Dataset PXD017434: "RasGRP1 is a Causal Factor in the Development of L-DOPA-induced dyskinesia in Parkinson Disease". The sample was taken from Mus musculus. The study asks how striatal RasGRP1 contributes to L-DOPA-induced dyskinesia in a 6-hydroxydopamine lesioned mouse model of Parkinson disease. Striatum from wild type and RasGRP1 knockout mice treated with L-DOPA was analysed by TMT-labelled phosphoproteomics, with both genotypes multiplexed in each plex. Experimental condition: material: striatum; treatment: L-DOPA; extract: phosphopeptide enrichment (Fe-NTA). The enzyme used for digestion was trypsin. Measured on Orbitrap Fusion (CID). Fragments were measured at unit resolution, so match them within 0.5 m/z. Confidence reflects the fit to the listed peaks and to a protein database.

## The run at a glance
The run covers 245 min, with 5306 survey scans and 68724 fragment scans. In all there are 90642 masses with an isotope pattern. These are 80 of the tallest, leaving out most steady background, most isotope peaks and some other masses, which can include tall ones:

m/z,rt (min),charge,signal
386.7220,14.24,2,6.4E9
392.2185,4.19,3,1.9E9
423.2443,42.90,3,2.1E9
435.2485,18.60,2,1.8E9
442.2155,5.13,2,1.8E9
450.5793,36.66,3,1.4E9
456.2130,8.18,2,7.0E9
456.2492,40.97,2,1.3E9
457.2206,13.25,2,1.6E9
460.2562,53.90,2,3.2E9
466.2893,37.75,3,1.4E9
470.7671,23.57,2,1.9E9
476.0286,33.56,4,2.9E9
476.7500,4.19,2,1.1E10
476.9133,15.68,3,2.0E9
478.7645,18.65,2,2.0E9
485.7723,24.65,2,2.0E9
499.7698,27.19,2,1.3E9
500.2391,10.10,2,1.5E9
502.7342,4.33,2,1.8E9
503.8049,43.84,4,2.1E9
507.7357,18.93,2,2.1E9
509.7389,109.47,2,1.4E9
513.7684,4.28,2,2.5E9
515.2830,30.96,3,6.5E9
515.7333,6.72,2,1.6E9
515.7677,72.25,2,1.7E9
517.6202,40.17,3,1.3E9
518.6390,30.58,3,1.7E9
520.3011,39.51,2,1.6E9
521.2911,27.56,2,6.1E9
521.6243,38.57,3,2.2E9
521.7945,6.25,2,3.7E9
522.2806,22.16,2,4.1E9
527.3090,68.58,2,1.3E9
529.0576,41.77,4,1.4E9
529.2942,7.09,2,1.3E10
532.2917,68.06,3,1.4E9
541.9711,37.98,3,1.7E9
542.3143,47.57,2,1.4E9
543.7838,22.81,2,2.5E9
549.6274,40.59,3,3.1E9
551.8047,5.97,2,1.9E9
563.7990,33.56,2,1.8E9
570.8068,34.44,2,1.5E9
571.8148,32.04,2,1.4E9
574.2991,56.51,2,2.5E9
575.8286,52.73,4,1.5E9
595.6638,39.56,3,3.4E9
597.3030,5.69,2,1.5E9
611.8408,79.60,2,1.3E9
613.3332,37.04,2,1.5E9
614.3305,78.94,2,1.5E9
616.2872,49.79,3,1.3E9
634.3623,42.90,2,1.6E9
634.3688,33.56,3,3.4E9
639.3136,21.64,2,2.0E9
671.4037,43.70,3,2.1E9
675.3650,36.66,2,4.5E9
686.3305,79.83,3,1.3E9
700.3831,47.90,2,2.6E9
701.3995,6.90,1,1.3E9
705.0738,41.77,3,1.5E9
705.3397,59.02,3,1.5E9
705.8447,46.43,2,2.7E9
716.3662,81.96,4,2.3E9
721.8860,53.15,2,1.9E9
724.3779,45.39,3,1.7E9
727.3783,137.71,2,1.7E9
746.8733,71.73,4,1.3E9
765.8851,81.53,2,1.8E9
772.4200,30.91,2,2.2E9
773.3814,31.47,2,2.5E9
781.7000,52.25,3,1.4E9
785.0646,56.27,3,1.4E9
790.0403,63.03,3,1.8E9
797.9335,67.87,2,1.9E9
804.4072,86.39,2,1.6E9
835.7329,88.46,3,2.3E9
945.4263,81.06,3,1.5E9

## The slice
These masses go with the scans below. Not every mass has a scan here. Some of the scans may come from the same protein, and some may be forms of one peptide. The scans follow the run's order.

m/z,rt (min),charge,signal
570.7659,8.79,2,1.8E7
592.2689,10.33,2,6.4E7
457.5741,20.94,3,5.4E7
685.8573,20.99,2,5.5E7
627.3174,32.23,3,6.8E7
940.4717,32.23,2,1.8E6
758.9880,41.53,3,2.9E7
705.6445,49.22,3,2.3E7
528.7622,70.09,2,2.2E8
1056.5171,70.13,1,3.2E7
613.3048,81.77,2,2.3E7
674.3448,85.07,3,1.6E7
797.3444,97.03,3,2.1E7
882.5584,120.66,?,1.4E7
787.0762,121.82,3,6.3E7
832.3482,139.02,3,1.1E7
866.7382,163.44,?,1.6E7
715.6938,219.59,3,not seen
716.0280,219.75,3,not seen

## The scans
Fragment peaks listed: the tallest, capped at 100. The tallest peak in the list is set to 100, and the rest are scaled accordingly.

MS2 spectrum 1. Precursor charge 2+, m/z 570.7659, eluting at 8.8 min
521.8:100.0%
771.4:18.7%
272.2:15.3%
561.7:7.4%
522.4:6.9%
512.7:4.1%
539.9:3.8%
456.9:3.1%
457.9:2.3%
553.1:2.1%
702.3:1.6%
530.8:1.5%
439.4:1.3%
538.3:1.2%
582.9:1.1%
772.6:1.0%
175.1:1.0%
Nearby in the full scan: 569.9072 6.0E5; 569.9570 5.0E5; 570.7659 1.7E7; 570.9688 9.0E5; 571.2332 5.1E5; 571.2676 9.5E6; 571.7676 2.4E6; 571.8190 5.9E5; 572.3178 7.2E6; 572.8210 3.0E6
Possible sequences: {"[TMT6plex]-QNTES[Phospho]PR": "highly likely"}
From: Rho GTPase-activating protein 39 (Arhgap39, P59281)
Peak annotations:
175.1  y1
272.2  y2
521.8  precursor-H3PO4(2+)
561.7  precursor-H2O(2+)
702.3  b4
771.4  b5-H3PO4
772.6  b5-H3PO4 13C

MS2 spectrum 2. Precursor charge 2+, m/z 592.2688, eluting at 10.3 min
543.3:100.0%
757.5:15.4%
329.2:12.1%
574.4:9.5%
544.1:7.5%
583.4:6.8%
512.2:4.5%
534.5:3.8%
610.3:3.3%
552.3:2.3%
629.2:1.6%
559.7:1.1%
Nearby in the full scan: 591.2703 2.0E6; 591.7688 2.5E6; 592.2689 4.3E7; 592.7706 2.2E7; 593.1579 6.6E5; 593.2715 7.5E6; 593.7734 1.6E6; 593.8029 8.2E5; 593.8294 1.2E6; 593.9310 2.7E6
Possible sequences: {"[TMT6plex]-ASADNS[Phospho]PGR": "highly likely"}
From: Rho GTPase-activating protein 39 (Arhgap39, P59281)
Peak annotations:
329.2  y3
512.2  y5-H3PO4
543.3  precursor-H3PO4(2+)
574.4  b4
583.4  precursor-H2O(2+)
610.3  y5
757.5  b6-H3PO4

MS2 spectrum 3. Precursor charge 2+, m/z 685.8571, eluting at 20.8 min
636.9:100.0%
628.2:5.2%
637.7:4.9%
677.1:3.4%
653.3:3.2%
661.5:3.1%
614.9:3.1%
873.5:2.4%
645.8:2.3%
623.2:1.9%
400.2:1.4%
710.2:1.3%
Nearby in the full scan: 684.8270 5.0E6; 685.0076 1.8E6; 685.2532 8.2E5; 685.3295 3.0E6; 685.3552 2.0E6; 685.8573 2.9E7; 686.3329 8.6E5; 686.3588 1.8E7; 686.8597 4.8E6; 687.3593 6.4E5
Possible sequences: {"[TMT6plex]-TS[Phospho]PDREK[TMT6plex]": "more likely than not", "[TMT6plex]-T[Phospho]SPDREK[TMT6plex]": "less likely"}
Same sequence; the site is what is uncertain.
From: Arginine/serine-rich coiled-coil protein 2 (Rsrc2, S4R2L4)
Peak annotations for the leading candidate:
400.2  b2-H3PO4
636.9  precursor-H3PO4(2+)
661.5  y3
677.1  precursor-H2O(2+)
710.2  b4
873.5  y5

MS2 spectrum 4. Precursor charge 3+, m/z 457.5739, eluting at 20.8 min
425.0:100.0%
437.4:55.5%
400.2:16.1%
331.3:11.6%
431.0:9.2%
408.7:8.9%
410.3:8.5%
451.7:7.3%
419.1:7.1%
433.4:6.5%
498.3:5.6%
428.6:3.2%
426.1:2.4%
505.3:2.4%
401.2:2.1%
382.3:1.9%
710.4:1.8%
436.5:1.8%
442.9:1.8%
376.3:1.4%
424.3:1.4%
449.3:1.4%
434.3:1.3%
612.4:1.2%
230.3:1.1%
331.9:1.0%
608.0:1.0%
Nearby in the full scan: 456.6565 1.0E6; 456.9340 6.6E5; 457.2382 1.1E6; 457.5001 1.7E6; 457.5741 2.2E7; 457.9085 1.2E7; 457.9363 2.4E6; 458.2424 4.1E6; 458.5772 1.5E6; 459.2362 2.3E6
Possible sequences: {"[TMT6plex]-TS[Phospho]PDREK[TMT6plex]": "highly likely", "[TMT6plex]-T[Phospho]SPDREK[TMT6plex]": "less likely"}
Same sequence; the site is what is uncertain.
From: Arginine/serine-rich coiled-coil protein 2 (Rsrc2, S4R2L4)
Peak annotations for the leading candidate:
331.3  b1
400.2  b2-H3PO4
401.2  b2-H3PO4 13C
425.0  precursor-H3PO4(3+)
437.4  y5(2+)
451.7  precursor-H2O(3+)
505.3  y2
612.4  b4-H3PO4
710.4  b4

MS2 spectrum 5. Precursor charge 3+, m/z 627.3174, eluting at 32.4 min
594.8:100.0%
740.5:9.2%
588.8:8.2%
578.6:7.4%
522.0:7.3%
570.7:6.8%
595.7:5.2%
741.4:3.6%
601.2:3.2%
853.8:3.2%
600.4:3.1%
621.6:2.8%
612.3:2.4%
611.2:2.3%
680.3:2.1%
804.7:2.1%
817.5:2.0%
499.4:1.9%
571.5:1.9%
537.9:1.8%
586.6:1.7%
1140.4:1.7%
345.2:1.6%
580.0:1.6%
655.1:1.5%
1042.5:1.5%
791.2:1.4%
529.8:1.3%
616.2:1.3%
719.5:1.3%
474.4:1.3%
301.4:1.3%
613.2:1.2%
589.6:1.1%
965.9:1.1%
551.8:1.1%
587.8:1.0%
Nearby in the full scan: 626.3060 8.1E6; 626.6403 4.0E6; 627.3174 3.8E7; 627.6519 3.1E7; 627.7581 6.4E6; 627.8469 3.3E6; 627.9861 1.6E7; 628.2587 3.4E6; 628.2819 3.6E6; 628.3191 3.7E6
Possible sequences: {"[TMT6plex]-APTIQPQHS[Phospho]HEAVR": "almost certain"}
From: Protein FAM131B (Fam131b, Q3TY60)
Peak annotations:
570.7  y9(2+)
594.8  precursor-H3PO4(3+)
611.2  y5
612.3  b4
613.2  b4 13C
621.6  precursor-H2O(3+)
680.3  y6-H3PO4
740.5  b5
804.7  b13-H3PO4(2+)
1042.5  y9-H3PO4
1140.4  y9

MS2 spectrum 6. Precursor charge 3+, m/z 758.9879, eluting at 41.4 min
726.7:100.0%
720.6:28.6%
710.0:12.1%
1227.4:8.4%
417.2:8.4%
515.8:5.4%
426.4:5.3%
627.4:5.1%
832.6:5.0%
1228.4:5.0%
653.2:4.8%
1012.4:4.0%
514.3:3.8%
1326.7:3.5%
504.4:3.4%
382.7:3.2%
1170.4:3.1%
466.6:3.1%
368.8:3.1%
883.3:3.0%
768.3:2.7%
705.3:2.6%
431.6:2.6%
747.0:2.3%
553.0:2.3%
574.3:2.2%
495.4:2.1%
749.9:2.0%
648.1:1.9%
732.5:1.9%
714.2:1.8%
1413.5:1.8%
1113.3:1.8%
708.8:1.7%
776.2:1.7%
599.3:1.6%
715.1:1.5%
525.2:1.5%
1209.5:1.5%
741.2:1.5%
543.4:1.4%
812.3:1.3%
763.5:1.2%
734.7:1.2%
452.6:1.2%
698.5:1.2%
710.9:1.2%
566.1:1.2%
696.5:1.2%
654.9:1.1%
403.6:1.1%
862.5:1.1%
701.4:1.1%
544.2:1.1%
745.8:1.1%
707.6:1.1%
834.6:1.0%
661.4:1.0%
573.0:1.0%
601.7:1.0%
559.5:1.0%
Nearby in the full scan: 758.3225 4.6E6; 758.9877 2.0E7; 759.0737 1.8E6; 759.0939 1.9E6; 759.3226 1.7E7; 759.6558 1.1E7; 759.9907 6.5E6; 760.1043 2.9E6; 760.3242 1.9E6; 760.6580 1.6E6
Possible sequences: {"[TMT6plex]-S[Phospho]QSLHSVGGTEDDSSC[Carbamidomethyl]GSR": "more likely than not", "[TMT6plex]-SQS[Phospho]LHSVGGTEDDSSC[Carbamidomethyl]GSR": "less likely"}
Same sequence; the site is what is uncertain.
From: Neuronal tyrosine-phosphorylated phosphoinositide-3-kinase adapter 2 (Nyap2, Q8BM65)
Peak annotations for the leading candidate:
382.7  b5-H3PO4(2+)
426.4  b6-H3PO4(2+)
431.6  b5(2+)
504.4  b8-H3PO4(2+)
514.3  b3-H3PO4
627.4  b4-H3PO4
653.2  y6
705.3  b12-H3PO4(2+)
726.7  precursor-H3PO4(3+)
768.3  y7
883.3  y8
1012.4  y9
1170.4  y11
1227.4  y12
1228.4  y12 13C
1326.7  y13
1413.5  y14

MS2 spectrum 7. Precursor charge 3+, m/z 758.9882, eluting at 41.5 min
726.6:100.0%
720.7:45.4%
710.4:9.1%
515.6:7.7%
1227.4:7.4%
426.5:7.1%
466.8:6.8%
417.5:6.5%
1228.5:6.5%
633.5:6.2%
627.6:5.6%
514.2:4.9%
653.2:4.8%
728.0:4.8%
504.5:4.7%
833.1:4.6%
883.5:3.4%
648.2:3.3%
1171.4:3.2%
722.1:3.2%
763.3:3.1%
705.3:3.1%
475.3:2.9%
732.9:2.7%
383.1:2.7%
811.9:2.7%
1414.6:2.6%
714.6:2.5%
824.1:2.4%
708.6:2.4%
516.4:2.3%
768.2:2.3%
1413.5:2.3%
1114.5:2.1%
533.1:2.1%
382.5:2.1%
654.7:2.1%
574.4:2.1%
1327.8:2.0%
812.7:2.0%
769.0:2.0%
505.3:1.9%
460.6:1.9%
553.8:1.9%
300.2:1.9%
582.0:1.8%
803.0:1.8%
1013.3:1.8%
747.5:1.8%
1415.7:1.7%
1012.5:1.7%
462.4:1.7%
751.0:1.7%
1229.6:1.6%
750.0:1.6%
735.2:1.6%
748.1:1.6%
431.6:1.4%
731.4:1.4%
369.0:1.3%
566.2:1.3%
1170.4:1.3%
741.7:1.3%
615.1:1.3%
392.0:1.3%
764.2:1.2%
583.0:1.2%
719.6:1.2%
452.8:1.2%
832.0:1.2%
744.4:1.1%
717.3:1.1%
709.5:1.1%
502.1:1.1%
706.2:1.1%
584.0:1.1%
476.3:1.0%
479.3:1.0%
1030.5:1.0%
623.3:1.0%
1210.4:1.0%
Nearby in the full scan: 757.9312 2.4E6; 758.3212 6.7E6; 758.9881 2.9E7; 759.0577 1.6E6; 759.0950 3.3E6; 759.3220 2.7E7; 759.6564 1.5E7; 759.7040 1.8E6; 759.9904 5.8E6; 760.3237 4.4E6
Possible sequences: {"[TMT6plex]-SQS[Phospho]LHSVGGTEDDSSC[Carbamidomethyl]GSR": "about even", "[TMT6plex]-S[Phospho]QSLHSVGGTEDDSSC[Carbamidomethyl]GSR": "about even"}
Same sequence; the site is what is uncertain.
From: Neuronal tyrosine-phosphorylated phosphoinositide-3-kinase adapter 2 (Nyap2, Q8BM65)
Peak annotations for the leading candidate:
426.5  b6-H3PO4(2+)
475.3  b6(2+)
504.5  b8-H3PO4(2+)
514.2  b3-H3PO4
533.1  b9-H3PO4(2+)
653.2  y6
705.3  b12-H3PO4(2+)
726.6  precursor-H3PO4(3+)
763.3  b13-H3PO4(2+)
768.2  y7
811.9  b13(2+)
1227.4  y12
1228.5  y12 13C
1413.5  y14

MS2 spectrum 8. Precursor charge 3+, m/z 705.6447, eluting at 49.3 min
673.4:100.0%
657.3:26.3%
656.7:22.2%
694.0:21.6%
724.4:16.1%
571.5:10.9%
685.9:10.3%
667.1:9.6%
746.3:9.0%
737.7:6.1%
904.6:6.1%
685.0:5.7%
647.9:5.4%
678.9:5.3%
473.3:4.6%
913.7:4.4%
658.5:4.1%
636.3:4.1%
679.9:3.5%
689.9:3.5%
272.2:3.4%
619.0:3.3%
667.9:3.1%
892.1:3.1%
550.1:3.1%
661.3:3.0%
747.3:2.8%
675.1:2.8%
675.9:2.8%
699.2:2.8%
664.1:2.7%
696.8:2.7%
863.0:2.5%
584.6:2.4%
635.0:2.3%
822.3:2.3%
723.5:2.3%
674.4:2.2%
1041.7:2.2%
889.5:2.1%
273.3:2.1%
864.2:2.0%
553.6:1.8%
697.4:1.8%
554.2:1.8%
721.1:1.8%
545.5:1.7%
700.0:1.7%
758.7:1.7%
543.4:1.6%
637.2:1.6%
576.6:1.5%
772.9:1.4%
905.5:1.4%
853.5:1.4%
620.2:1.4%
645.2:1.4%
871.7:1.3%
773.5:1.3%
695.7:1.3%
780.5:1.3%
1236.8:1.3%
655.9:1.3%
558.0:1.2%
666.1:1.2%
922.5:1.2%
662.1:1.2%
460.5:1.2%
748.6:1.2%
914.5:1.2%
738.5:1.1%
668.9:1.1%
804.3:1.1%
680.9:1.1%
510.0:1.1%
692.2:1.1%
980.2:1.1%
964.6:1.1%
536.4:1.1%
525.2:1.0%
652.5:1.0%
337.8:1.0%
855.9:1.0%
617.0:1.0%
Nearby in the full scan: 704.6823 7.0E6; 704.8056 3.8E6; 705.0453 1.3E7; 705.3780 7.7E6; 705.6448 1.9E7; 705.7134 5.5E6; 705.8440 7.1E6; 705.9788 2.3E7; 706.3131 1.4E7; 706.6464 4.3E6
Possible sequences: {"[TMT6plex]-AGDSADMSPC[Carbamidomethyl]RS[Phospho]PTTPR": "about even", "[TMT6plex]-AGDSADMS[Phospho]PC[Carbamidomethyl]RSPTTPR": "less likely", "[TMT6plex]-AGDSADMSPC[Carbamidomethyl]RSPTT[Phospho]PR": "less likely"}
Same sequence; the site is what is uncertain.
From: Ras-specific guanine nucleotide-releasing factor 2 (Rasgrf2, P70392)
Peak annotations for the leading candidate:
272.2  y2
473.3  b3
571.5  y5
636.3  y11-H3PO4(2+)
673.4  precursor-H3PO4(3+)
694.0  y12-H3PO4(2+)
746.3  b6
747.3  b6 13C
863.0  b14-H2O(2+)

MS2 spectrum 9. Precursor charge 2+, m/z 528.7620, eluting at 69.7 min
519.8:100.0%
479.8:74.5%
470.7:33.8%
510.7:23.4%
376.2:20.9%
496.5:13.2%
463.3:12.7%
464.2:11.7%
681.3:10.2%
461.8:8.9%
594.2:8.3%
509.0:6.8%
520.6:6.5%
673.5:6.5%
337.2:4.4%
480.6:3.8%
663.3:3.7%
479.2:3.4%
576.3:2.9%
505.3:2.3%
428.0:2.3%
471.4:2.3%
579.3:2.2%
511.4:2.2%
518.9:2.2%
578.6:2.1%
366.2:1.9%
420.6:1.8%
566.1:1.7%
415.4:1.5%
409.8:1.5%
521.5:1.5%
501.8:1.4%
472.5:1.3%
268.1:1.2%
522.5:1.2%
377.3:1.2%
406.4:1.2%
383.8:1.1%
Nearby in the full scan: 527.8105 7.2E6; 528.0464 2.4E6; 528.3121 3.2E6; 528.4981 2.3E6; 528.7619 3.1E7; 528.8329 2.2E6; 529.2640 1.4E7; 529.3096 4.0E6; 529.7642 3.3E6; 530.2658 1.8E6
Possible sequences: {"[Acetyl]-SSS[Phospho]PLSK[TMT6plex]": "highly likely", "[Acetyl]-SS[Phospho]SPLSK[TMT6plex]": "less likely"}
Same sequence; the site is what is uncertain.
From: Ubiquitin-like modifier-activating enzyme 1 (Uba1, Q02053)
Peak annotations for the leading candidate:
337.2  y4(2+)
376.2  y1
377.3  y1 13C
463.3  y2
479.8  precursor-H3PO4(2+)
519.8  precursor-H2O(2+)
594.2  b5
663.3  b6-H2O
673.5  y4
681.3  b6

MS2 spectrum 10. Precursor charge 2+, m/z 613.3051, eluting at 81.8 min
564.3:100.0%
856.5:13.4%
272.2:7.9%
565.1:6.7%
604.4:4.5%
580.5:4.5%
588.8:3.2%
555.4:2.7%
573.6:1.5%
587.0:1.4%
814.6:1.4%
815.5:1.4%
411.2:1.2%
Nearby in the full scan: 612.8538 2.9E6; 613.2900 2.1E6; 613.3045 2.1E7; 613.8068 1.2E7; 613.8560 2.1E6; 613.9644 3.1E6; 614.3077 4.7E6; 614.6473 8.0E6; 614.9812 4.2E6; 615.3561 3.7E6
Possible sequences: {"[TMT6plex]-DLESLS[Phospho]PR": "more likely than not", "[TMT6plex]-DLES[Phospho]LSPR": "less likely"}
Same sequence; the site is what is uncertain.
From: Protein FAM131B (Fam131b, Q3TY60)
Peak annotations for the leading candidate:
272.2  y2
564.3  precursor-H3PO4(2+)
604.4  precursor-H2O(2+)
856.5  b6-H3PO4

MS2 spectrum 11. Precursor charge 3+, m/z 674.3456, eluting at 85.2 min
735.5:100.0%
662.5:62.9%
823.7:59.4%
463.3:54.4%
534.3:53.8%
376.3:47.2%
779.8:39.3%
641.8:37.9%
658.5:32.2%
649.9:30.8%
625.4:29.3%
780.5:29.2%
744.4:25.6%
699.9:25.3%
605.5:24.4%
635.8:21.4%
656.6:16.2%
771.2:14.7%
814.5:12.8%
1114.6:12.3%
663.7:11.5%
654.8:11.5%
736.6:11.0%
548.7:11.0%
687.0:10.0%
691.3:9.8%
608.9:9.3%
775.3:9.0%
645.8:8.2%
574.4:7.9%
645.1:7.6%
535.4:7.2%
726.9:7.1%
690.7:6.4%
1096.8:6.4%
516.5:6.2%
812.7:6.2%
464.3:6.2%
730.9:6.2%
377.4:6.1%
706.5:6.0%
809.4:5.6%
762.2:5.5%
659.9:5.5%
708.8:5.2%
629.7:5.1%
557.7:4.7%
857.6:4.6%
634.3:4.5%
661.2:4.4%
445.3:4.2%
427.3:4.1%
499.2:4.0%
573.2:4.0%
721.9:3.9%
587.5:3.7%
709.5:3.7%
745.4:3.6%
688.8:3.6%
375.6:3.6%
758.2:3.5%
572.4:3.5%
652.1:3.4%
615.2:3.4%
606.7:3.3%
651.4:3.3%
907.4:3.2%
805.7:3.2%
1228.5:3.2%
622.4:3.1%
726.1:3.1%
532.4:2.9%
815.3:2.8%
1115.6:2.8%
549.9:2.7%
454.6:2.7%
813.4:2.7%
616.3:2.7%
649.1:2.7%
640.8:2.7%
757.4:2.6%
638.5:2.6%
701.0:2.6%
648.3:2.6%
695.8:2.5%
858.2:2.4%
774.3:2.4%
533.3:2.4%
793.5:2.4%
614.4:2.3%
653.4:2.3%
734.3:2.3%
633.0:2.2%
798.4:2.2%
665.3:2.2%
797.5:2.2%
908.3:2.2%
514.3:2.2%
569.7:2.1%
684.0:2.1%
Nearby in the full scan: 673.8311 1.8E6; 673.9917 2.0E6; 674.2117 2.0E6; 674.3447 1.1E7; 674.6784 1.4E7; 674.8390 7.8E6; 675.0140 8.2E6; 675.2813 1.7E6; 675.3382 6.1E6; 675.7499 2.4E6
Possible sequences: {"[TMT6plex]-LSTSS[Phospho]ETVNSTAASK[TMT6plex]": "about even", "[TMT6plex]-LSTS[Phospho]SETVNSTAASK[TMT6plex]": "less likely", "[TMT6plex]-LSTSSET[Phospho]VNSTAASK[TMT6plex]": "less likely", "[TMT6plex]-LS[Phospho]TSSETVNSTAASK[TMT6plex]": "less likely"}
Same sequence; the site is what is uncertain.
From: Neuronal tyrosine-phosphorylated phosphoinositide-3-kinase adapter 2 (Nyap2, Q8BM65)
Peak annotations for the leading candidate:
376.3  y1
377.4  y1 13C
463.3  y2
464.3  y2 13C
534.3  y3
535.4  y3 13C
548.7  b8-H2O(2+)
605.5  y4
641.8  precursor-H3PO4(3+)
658.5  b10(2+)
659.9  b11-H3PO4(2+)
699.9  b11-H2O(2+)
706.5  y5
735.5  b12-H2O(2+)
744.4  b12(2+)
771.2  b13-H2O(2+)
779.8  b13(2+)
793.5  y6
814.5  b14-H2O(2+)
823.7  b14(2+)
1114.6  b8
1115.6  b8 13C
1228.5  b9

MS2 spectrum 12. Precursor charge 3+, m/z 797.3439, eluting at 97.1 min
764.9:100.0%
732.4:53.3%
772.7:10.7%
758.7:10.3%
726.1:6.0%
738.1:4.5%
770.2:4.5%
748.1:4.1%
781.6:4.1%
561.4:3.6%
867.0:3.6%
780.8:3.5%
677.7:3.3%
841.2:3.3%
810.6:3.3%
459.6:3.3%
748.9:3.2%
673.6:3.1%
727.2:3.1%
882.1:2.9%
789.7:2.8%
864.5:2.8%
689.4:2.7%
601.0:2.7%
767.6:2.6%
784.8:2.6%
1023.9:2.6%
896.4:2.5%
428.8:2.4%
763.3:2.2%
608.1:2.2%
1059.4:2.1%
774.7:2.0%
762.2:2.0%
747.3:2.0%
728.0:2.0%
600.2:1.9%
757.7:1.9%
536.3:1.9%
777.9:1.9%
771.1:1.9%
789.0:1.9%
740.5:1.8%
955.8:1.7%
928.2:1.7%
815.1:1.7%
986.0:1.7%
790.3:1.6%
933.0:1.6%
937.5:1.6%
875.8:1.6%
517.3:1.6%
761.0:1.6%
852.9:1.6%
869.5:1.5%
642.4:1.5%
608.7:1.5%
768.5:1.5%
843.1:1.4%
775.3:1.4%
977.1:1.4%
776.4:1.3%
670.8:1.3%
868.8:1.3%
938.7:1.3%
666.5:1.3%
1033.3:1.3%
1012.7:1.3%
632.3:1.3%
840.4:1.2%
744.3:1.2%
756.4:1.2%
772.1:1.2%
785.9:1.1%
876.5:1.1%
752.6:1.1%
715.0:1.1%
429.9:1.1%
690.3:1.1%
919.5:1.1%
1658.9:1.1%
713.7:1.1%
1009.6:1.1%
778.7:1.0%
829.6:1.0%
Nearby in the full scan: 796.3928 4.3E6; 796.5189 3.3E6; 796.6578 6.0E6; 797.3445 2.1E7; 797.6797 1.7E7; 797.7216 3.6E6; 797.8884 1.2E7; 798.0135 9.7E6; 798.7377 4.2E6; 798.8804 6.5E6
Possible sequences: {"[TMT6plex]-DTDAYS[Phospho]DLS[Phospho]DGEK[TMT6plex]EAR": "more likely than not", "[TMT6plex]-DTDAY[Phospho]SDLS[Phospho]DGEK[TMT6plex]EAR": "less likely"}
Same sequence; the site is what is uncertain.
From: Protein FAM131B (Fam131b, Q3TY60)
Peak annotations for the leading candidate:
561.4  b3
601.0  y8(2+)
732.4  y4
764.9  precursor-H3PO4(3+)
780.8  b12-H3PO4(2+)
864.5  b6-H3PO4

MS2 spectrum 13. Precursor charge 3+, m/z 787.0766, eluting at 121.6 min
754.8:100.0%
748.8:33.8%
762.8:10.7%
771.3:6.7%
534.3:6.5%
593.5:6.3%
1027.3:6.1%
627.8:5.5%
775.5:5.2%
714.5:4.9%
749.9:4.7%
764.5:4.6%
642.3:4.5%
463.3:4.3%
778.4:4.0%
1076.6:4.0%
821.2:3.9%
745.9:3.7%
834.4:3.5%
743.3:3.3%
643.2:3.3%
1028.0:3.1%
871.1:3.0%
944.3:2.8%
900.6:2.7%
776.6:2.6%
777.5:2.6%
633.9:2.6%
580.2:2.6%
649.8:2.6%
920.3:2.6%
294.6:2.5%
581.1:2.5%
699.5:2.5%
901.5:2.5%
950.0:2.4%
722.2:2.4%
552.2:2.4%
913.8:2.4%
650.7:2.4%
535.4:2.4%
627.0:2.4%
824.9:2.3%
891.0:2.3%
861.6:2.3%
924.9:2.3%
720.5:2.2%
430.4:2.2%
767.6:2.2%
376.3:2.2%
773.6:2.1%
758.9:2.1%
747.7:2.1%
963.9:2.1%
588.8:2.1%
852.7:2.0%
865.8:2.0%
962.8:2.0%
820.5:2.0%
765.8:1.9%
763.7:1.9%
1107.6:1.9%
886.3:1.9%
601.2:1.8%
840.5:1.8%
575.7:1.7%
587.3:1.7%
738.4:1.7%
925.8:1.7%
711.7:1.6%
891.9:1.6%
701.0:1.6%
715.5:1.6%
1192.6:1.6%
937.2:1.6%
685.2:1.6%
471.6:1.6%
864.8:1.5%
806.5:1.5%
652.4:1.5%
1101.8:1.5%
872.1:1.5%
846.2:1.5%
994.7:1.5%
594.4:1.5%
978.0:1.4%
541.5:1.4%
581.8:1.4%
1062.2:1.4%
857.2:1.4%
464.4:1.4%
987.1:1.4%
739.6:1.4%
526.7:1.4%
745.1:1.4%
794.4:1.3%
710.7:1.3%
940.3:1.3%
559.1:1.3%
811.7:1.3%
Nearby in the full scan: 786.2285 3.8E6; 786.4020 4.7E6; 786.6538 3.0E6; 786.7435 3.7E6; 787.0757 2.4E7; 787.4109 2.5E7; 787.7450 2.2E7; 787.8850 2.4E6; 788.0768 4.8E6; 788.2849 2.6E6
Possible sequences: {"[TMT6plex]-K[TMT6plex]PS[Phospho]SETDIENWASK[TMT6plex]": "about even", "[TMT6plex]-K[TMT6plex]PSS[Phospho]ETDIENWASK[TMT6plex]": "less likely", "[TMT6plex]-K[TMT6plex]PSSET[Phospho]DIENWASK[TMT6plex]": "less likely"}
Same sequence; the site is what is uncertain.
From: Rho GTPase-activating protein 39 (Arhgap39, P59281)
Peak annotations for the leading candidate:
376.3  y1
463.3  y2
464.4  y2 13C
593.5  b7-H3PO4(2+)
642.3  b7(2+)
649.8  b8-H3PO4(2+)
714.5  b9-H3PO4(2+)
771.3  b10-H3PO4(2+)
1076.6  y7

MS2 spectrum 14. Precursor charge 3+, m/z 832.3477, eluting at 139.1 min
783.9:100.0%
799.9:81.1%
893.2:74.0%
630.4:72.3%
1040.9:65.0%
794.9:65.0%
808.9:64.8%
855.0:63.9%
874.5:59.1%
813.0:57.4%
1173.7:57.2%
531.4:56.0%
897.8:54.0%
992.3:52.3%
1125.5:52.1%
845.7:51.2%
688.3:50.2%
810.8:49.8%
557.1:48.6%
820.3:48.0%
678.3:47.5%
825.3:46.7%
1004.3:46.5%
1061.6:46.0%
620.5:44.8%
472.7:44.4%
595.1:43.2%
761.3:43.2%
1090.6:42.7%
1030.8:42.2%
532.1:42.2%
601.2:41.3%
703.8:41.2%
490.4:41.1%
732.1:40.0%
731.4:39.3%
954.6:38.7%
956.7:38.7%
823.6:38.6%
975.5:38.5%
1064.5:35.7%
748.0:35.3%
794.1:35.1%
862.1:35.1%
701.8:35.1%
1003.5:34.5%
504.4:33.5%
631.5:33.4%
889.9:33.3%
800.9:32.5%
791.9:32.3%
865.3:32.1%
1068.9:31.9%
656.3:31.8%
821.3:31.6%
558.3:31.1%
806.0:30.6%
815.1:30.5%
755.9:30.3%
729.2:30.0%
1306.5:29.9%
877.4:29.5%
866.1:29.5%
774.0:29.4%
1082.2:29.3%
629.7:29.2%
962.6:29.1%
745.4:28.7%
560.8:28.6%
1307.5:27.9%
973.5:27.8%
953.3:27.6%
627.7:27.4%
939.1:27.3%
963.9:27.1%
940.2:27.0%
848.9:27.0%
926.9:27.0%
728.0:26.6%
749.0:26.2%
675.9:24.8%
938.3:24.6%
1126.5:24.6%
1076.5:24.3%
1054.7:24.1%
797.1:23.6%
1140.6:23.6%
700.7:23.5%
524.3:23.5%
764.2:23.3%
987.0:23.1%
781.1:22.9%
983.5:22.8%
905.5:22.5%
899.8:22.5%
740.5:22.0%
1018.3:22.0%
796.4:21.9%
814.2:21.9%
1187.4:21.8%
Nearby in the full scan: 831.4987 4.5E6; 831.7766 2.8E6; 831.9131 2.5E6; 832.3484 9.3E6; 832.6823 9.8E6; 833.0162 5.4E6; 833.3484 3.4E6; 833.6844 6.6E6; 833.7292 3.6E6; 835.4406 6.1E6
Possible sequences: {"[TMT6plex]-VSDVTSSGVQS[Phospho]FDEEEGDANN": "highly likely"}
From: Protein FAM131B (Fam131b, Q3TY60)
Peak annotations:
490.4  y5
630.4  b4
631.5  b4 13C
731.4  b5
799.9  precursor-H3PO4(3+)
874.5  b14(2+)
877.4  y8
905.5  b7
939.1  b15(2+)
962.6  b8
992.3  y9
1003.5  b16(2+)
1061.6  b9
1306.5  y11
1307.5  y11 13C

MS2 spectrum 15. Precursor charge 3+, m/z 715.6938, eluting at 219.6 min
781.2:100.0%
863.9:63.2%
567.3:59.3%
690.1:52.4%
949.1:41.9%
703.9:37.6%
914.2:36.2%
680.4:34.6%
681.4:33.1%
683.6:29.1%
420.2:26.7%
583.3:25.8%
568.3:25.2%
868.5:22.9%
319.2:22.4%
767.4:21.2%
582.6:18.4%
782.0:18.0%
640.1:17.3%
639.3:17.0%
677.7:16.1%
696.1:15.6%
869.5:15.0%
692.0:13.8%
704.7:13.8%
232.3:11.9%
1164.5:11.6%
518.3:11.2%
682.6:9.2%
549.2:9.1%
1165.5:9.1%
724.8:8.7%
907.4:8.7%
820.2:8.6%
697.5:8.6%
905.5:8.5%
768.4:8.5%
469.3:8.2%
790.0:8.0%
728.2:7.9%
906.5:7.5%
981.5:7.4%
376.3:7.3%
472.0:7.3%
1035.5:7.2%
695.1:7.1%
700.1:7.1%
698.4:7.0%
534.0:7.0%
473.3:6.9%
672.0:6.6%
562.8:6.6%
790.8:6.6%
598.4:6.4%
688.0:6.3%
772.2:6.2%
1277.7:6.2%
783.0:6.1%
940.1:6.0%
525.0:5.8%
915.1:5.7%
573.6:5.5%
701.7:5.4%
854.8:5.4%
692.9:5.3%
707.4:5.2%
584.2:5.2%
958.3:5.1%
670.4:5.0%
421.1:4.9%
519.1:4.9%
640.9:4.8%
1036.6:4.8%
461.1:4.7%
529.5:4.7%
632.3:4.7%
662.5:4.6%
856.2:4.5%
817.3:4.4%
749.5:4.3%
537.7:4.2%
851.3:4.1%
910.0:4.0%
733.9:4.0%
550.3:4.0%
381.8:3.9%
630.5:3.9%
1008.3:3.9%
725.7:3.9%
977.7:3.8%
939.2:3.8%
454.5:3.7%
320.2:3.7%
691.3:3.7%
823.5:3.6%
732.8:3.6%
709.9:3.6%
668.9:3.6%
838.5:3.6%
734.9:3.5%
Possible sequences: {"[TMT6plex]-TPTS[Phospho]PLEELTSLFTSGR": "more likely than not", "[TMT6plex]-T[Phospho]PTSPLEELTSLFTSGR": "less likely", "[TMT6plex]-TPT[Phospho]SPLEELTSLFTSGR": "less likely"}
Same sequence; the site is what is uncertain.
From: Neuronal tyrosine-phosphorylated phosphoinositide-3-kinase adapter 2 (Nyap2, Q8BM65)
Peak annotations for the leading candidate:
319.2  y3
420.2  y4
421.1  y4 13C
518.3  b7(2+)
529.5  b3
549.2  y5-H2O
567.3  y5
568.3  y5 13C
582.6  b8(2+)
598.4  b4-H3PO4
639.3  b9(2+)
680.4  y6
690.1  b10(2+)
767.4  y7
768.4  y7 13C
781.2  b12-H2O(2+)
790.0  b12(2+)
868.5  y8
869.5  y8 13C
914.2  b14(2+)
981.5  y9
1035.5  b7
1036.6  b7 13C
1164.5  b8
1165.5  b8 13C
1277.7  b9

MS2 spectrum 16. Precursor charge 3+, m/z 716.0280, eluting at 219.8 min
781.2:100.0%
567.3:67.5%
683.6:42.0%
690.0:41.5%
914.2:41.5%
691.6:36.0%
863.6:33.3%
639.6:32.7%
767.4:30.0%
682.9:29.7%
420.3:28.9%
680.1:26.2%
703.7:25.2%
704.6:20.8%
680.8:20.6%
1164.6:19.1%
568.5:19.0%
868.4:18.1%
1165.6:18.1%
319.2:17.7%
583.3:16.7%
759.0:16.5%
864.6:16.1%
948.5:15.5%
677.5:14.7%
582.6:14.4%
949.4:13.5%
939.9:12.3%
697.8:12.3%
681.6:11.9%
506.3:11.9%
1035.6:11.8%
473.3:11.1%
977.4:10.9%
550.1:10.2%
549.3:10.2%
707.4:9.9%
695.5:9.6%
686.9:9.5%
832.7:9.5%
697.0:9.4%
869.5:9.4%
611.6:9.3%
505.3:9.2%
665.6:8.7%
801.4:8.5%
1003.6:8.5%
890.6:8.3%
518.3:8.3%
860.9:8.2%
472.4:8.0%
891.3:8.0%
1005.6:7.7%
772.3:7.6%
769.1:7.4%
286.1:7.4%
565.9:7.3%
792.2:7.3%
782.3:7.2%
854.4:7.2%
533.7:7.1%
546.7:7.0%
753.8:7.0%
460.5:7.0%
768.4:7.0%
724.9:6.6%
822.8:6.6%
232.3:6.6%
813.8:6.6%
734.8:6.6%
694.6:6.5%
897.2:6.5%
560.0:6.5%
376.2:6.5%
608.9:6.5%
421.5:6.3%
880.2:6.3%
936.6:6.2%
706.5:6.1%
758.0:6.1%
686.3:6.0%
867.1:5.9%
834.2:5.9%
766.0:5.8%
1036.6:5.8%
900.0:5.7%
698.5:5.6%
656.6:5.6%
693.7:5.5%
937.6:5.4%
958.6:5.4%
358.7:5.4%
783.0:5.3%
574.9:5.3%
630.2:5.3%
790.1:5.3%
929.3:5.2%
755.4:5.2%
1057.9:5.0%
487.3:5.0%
Possible sequences: {"[TMT6plex]-TPTS[Phospho]PLEELTSLFTSGR as its M+1 isotope": "about even", "[TMT6plex]-T[Phospho]PTSPLEELTSLFTSGR as its M+1 isotope": "less likely", "[TMT6plex]-TPT[Phospho]SPLEELTSLFTSGR as its M+1 isotope": "less likely"}
Same sequence; the site is what is uncertain.
From: Neuronal tyrosine-phosphorylated phosphoinositide-3-kinase adapter 2 (Nyap2, Q8BM65)
Peak annotations for the leading candidate:
232.3  y2
319.2  y3
420.3  y4
421.5  y4 13C
549.3  y5-H2O
567.3  y5
568.5  y5 13C
583.3  b8(2+)
639.6  b9(2+)
690.0  b10(2+)
695.5  b5-H3PO4
767.4  y7
768.4  y7 13C
781.2  b12-H2O(2+)
863.6  b13(2+)
868.4  y8
869.5  y8 13C
914.2  b14(2+)
948.5  b15-H2O(2+)
1035.6  b7
1036.6  b7 13C
1164.6  b8

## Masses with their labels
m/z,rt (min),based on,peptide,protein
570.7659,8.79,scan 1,[TMT6plex]-QNTES[Phospho]PR,Arhgap39
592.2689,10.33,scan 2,[TMT6plex]-ASADNS[Phospho]PGR,Arhgap39
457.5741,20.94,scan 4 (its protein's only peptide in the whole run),[TMT6plex]-TS[Phospho]PDREK[TMT6plex] (site uncertain),Rsrc2 (rests on one peptide)
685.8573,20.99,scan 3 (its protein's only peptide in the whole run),[TMT6plex]-TS[Phospho]PDREK[TMT6plex] (site uncertain),Rsrc2 (rests on one peptide)
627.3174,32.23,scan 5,[TMT6plex]-APTIQPQHS[Phospho]HEAVR,Fam131b
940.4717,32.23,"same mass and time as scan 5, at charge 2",[TMT6plex]-APTIQPQHS[Phospho]HEAVR,Fam131b
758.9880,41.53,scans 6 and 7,[TMT6plex]-S[Phospho]QSLHSVGGTEDDSSC[Carbamidomethyl]GSR (site uncertain),Nyap2
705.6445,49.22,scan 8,[TMT6plex]-AGDSADMSPC[Carbamidomethyl]RS[Phospho]PTTPR (site uncertain),Rasgrf2
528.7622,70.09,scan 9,[Acetyl]-SSS[Phospho]PLSK[TMT6plex] (site uncertain),Uba1
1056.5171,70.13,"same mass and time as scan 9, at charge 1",[Acetyl]-SSS[Phospho]PLSK[TMT6plex] (site uncertain),Uba1
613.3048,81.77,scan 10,[TMT6plex]-DLESLS[Phospho]PR (site uncertain),Fam131b
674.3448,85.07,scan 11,[TMT6plex]-LSTSS[Phospho]ETVNSTAASK[TMT6plex] (site uncertain),Nyap2
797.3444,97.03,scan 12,[TMT6plex]-DTDAYS[Phospho]DLS[Phospho]DGEK[TMT6plex]EAR (site uncertain),Fam131b
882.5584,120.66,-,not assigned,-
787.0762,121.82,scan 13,[TMT6plex]-K[TMT6plex]PS[Phospho]SETDIENWASK[TMT6plex] (site uncertain),Arhgap39
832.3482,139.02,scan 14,[TMT6plex]-VSDVTSSGVQS[Phospho]FDEEEGDANN,Fam131b
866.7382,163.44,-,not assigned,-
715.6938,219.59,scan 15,[TMT6plex]-TPTS[Phospho]PLEELTSLFTSGR (site uncertain),Nyap2
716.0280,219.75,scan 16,[TMT6plex]-TPTS[Phospho]PLEELTSLFTSGR as its M+1 isotope (site uncertain),Nyap2

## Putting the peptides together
- Scans 1, 2 and 13: 3 peptides of Rho GTPase-activating protein 39 (Arhgap39, P59281). These scans cover residues 111-126 and 680-693 of its 1107 residues.
- Scans 5, 10, 12 and 14: 4 peptides of Protein FAM131B (Fam131b, Q3TY60). These scans cover residues 94-107, 109-124, 292-299 and 312-332 of its 332 residues.
- Scans 6, 7, 11, 15 and 16: 3 peptides of Neuronal tyrosine-phosphorylated phosphoinositide-3-kinase adapter 2 (Nyap2, Q8BM65). These scans cover residues 118-136, 151-165 and 535-551 of its 682 residues.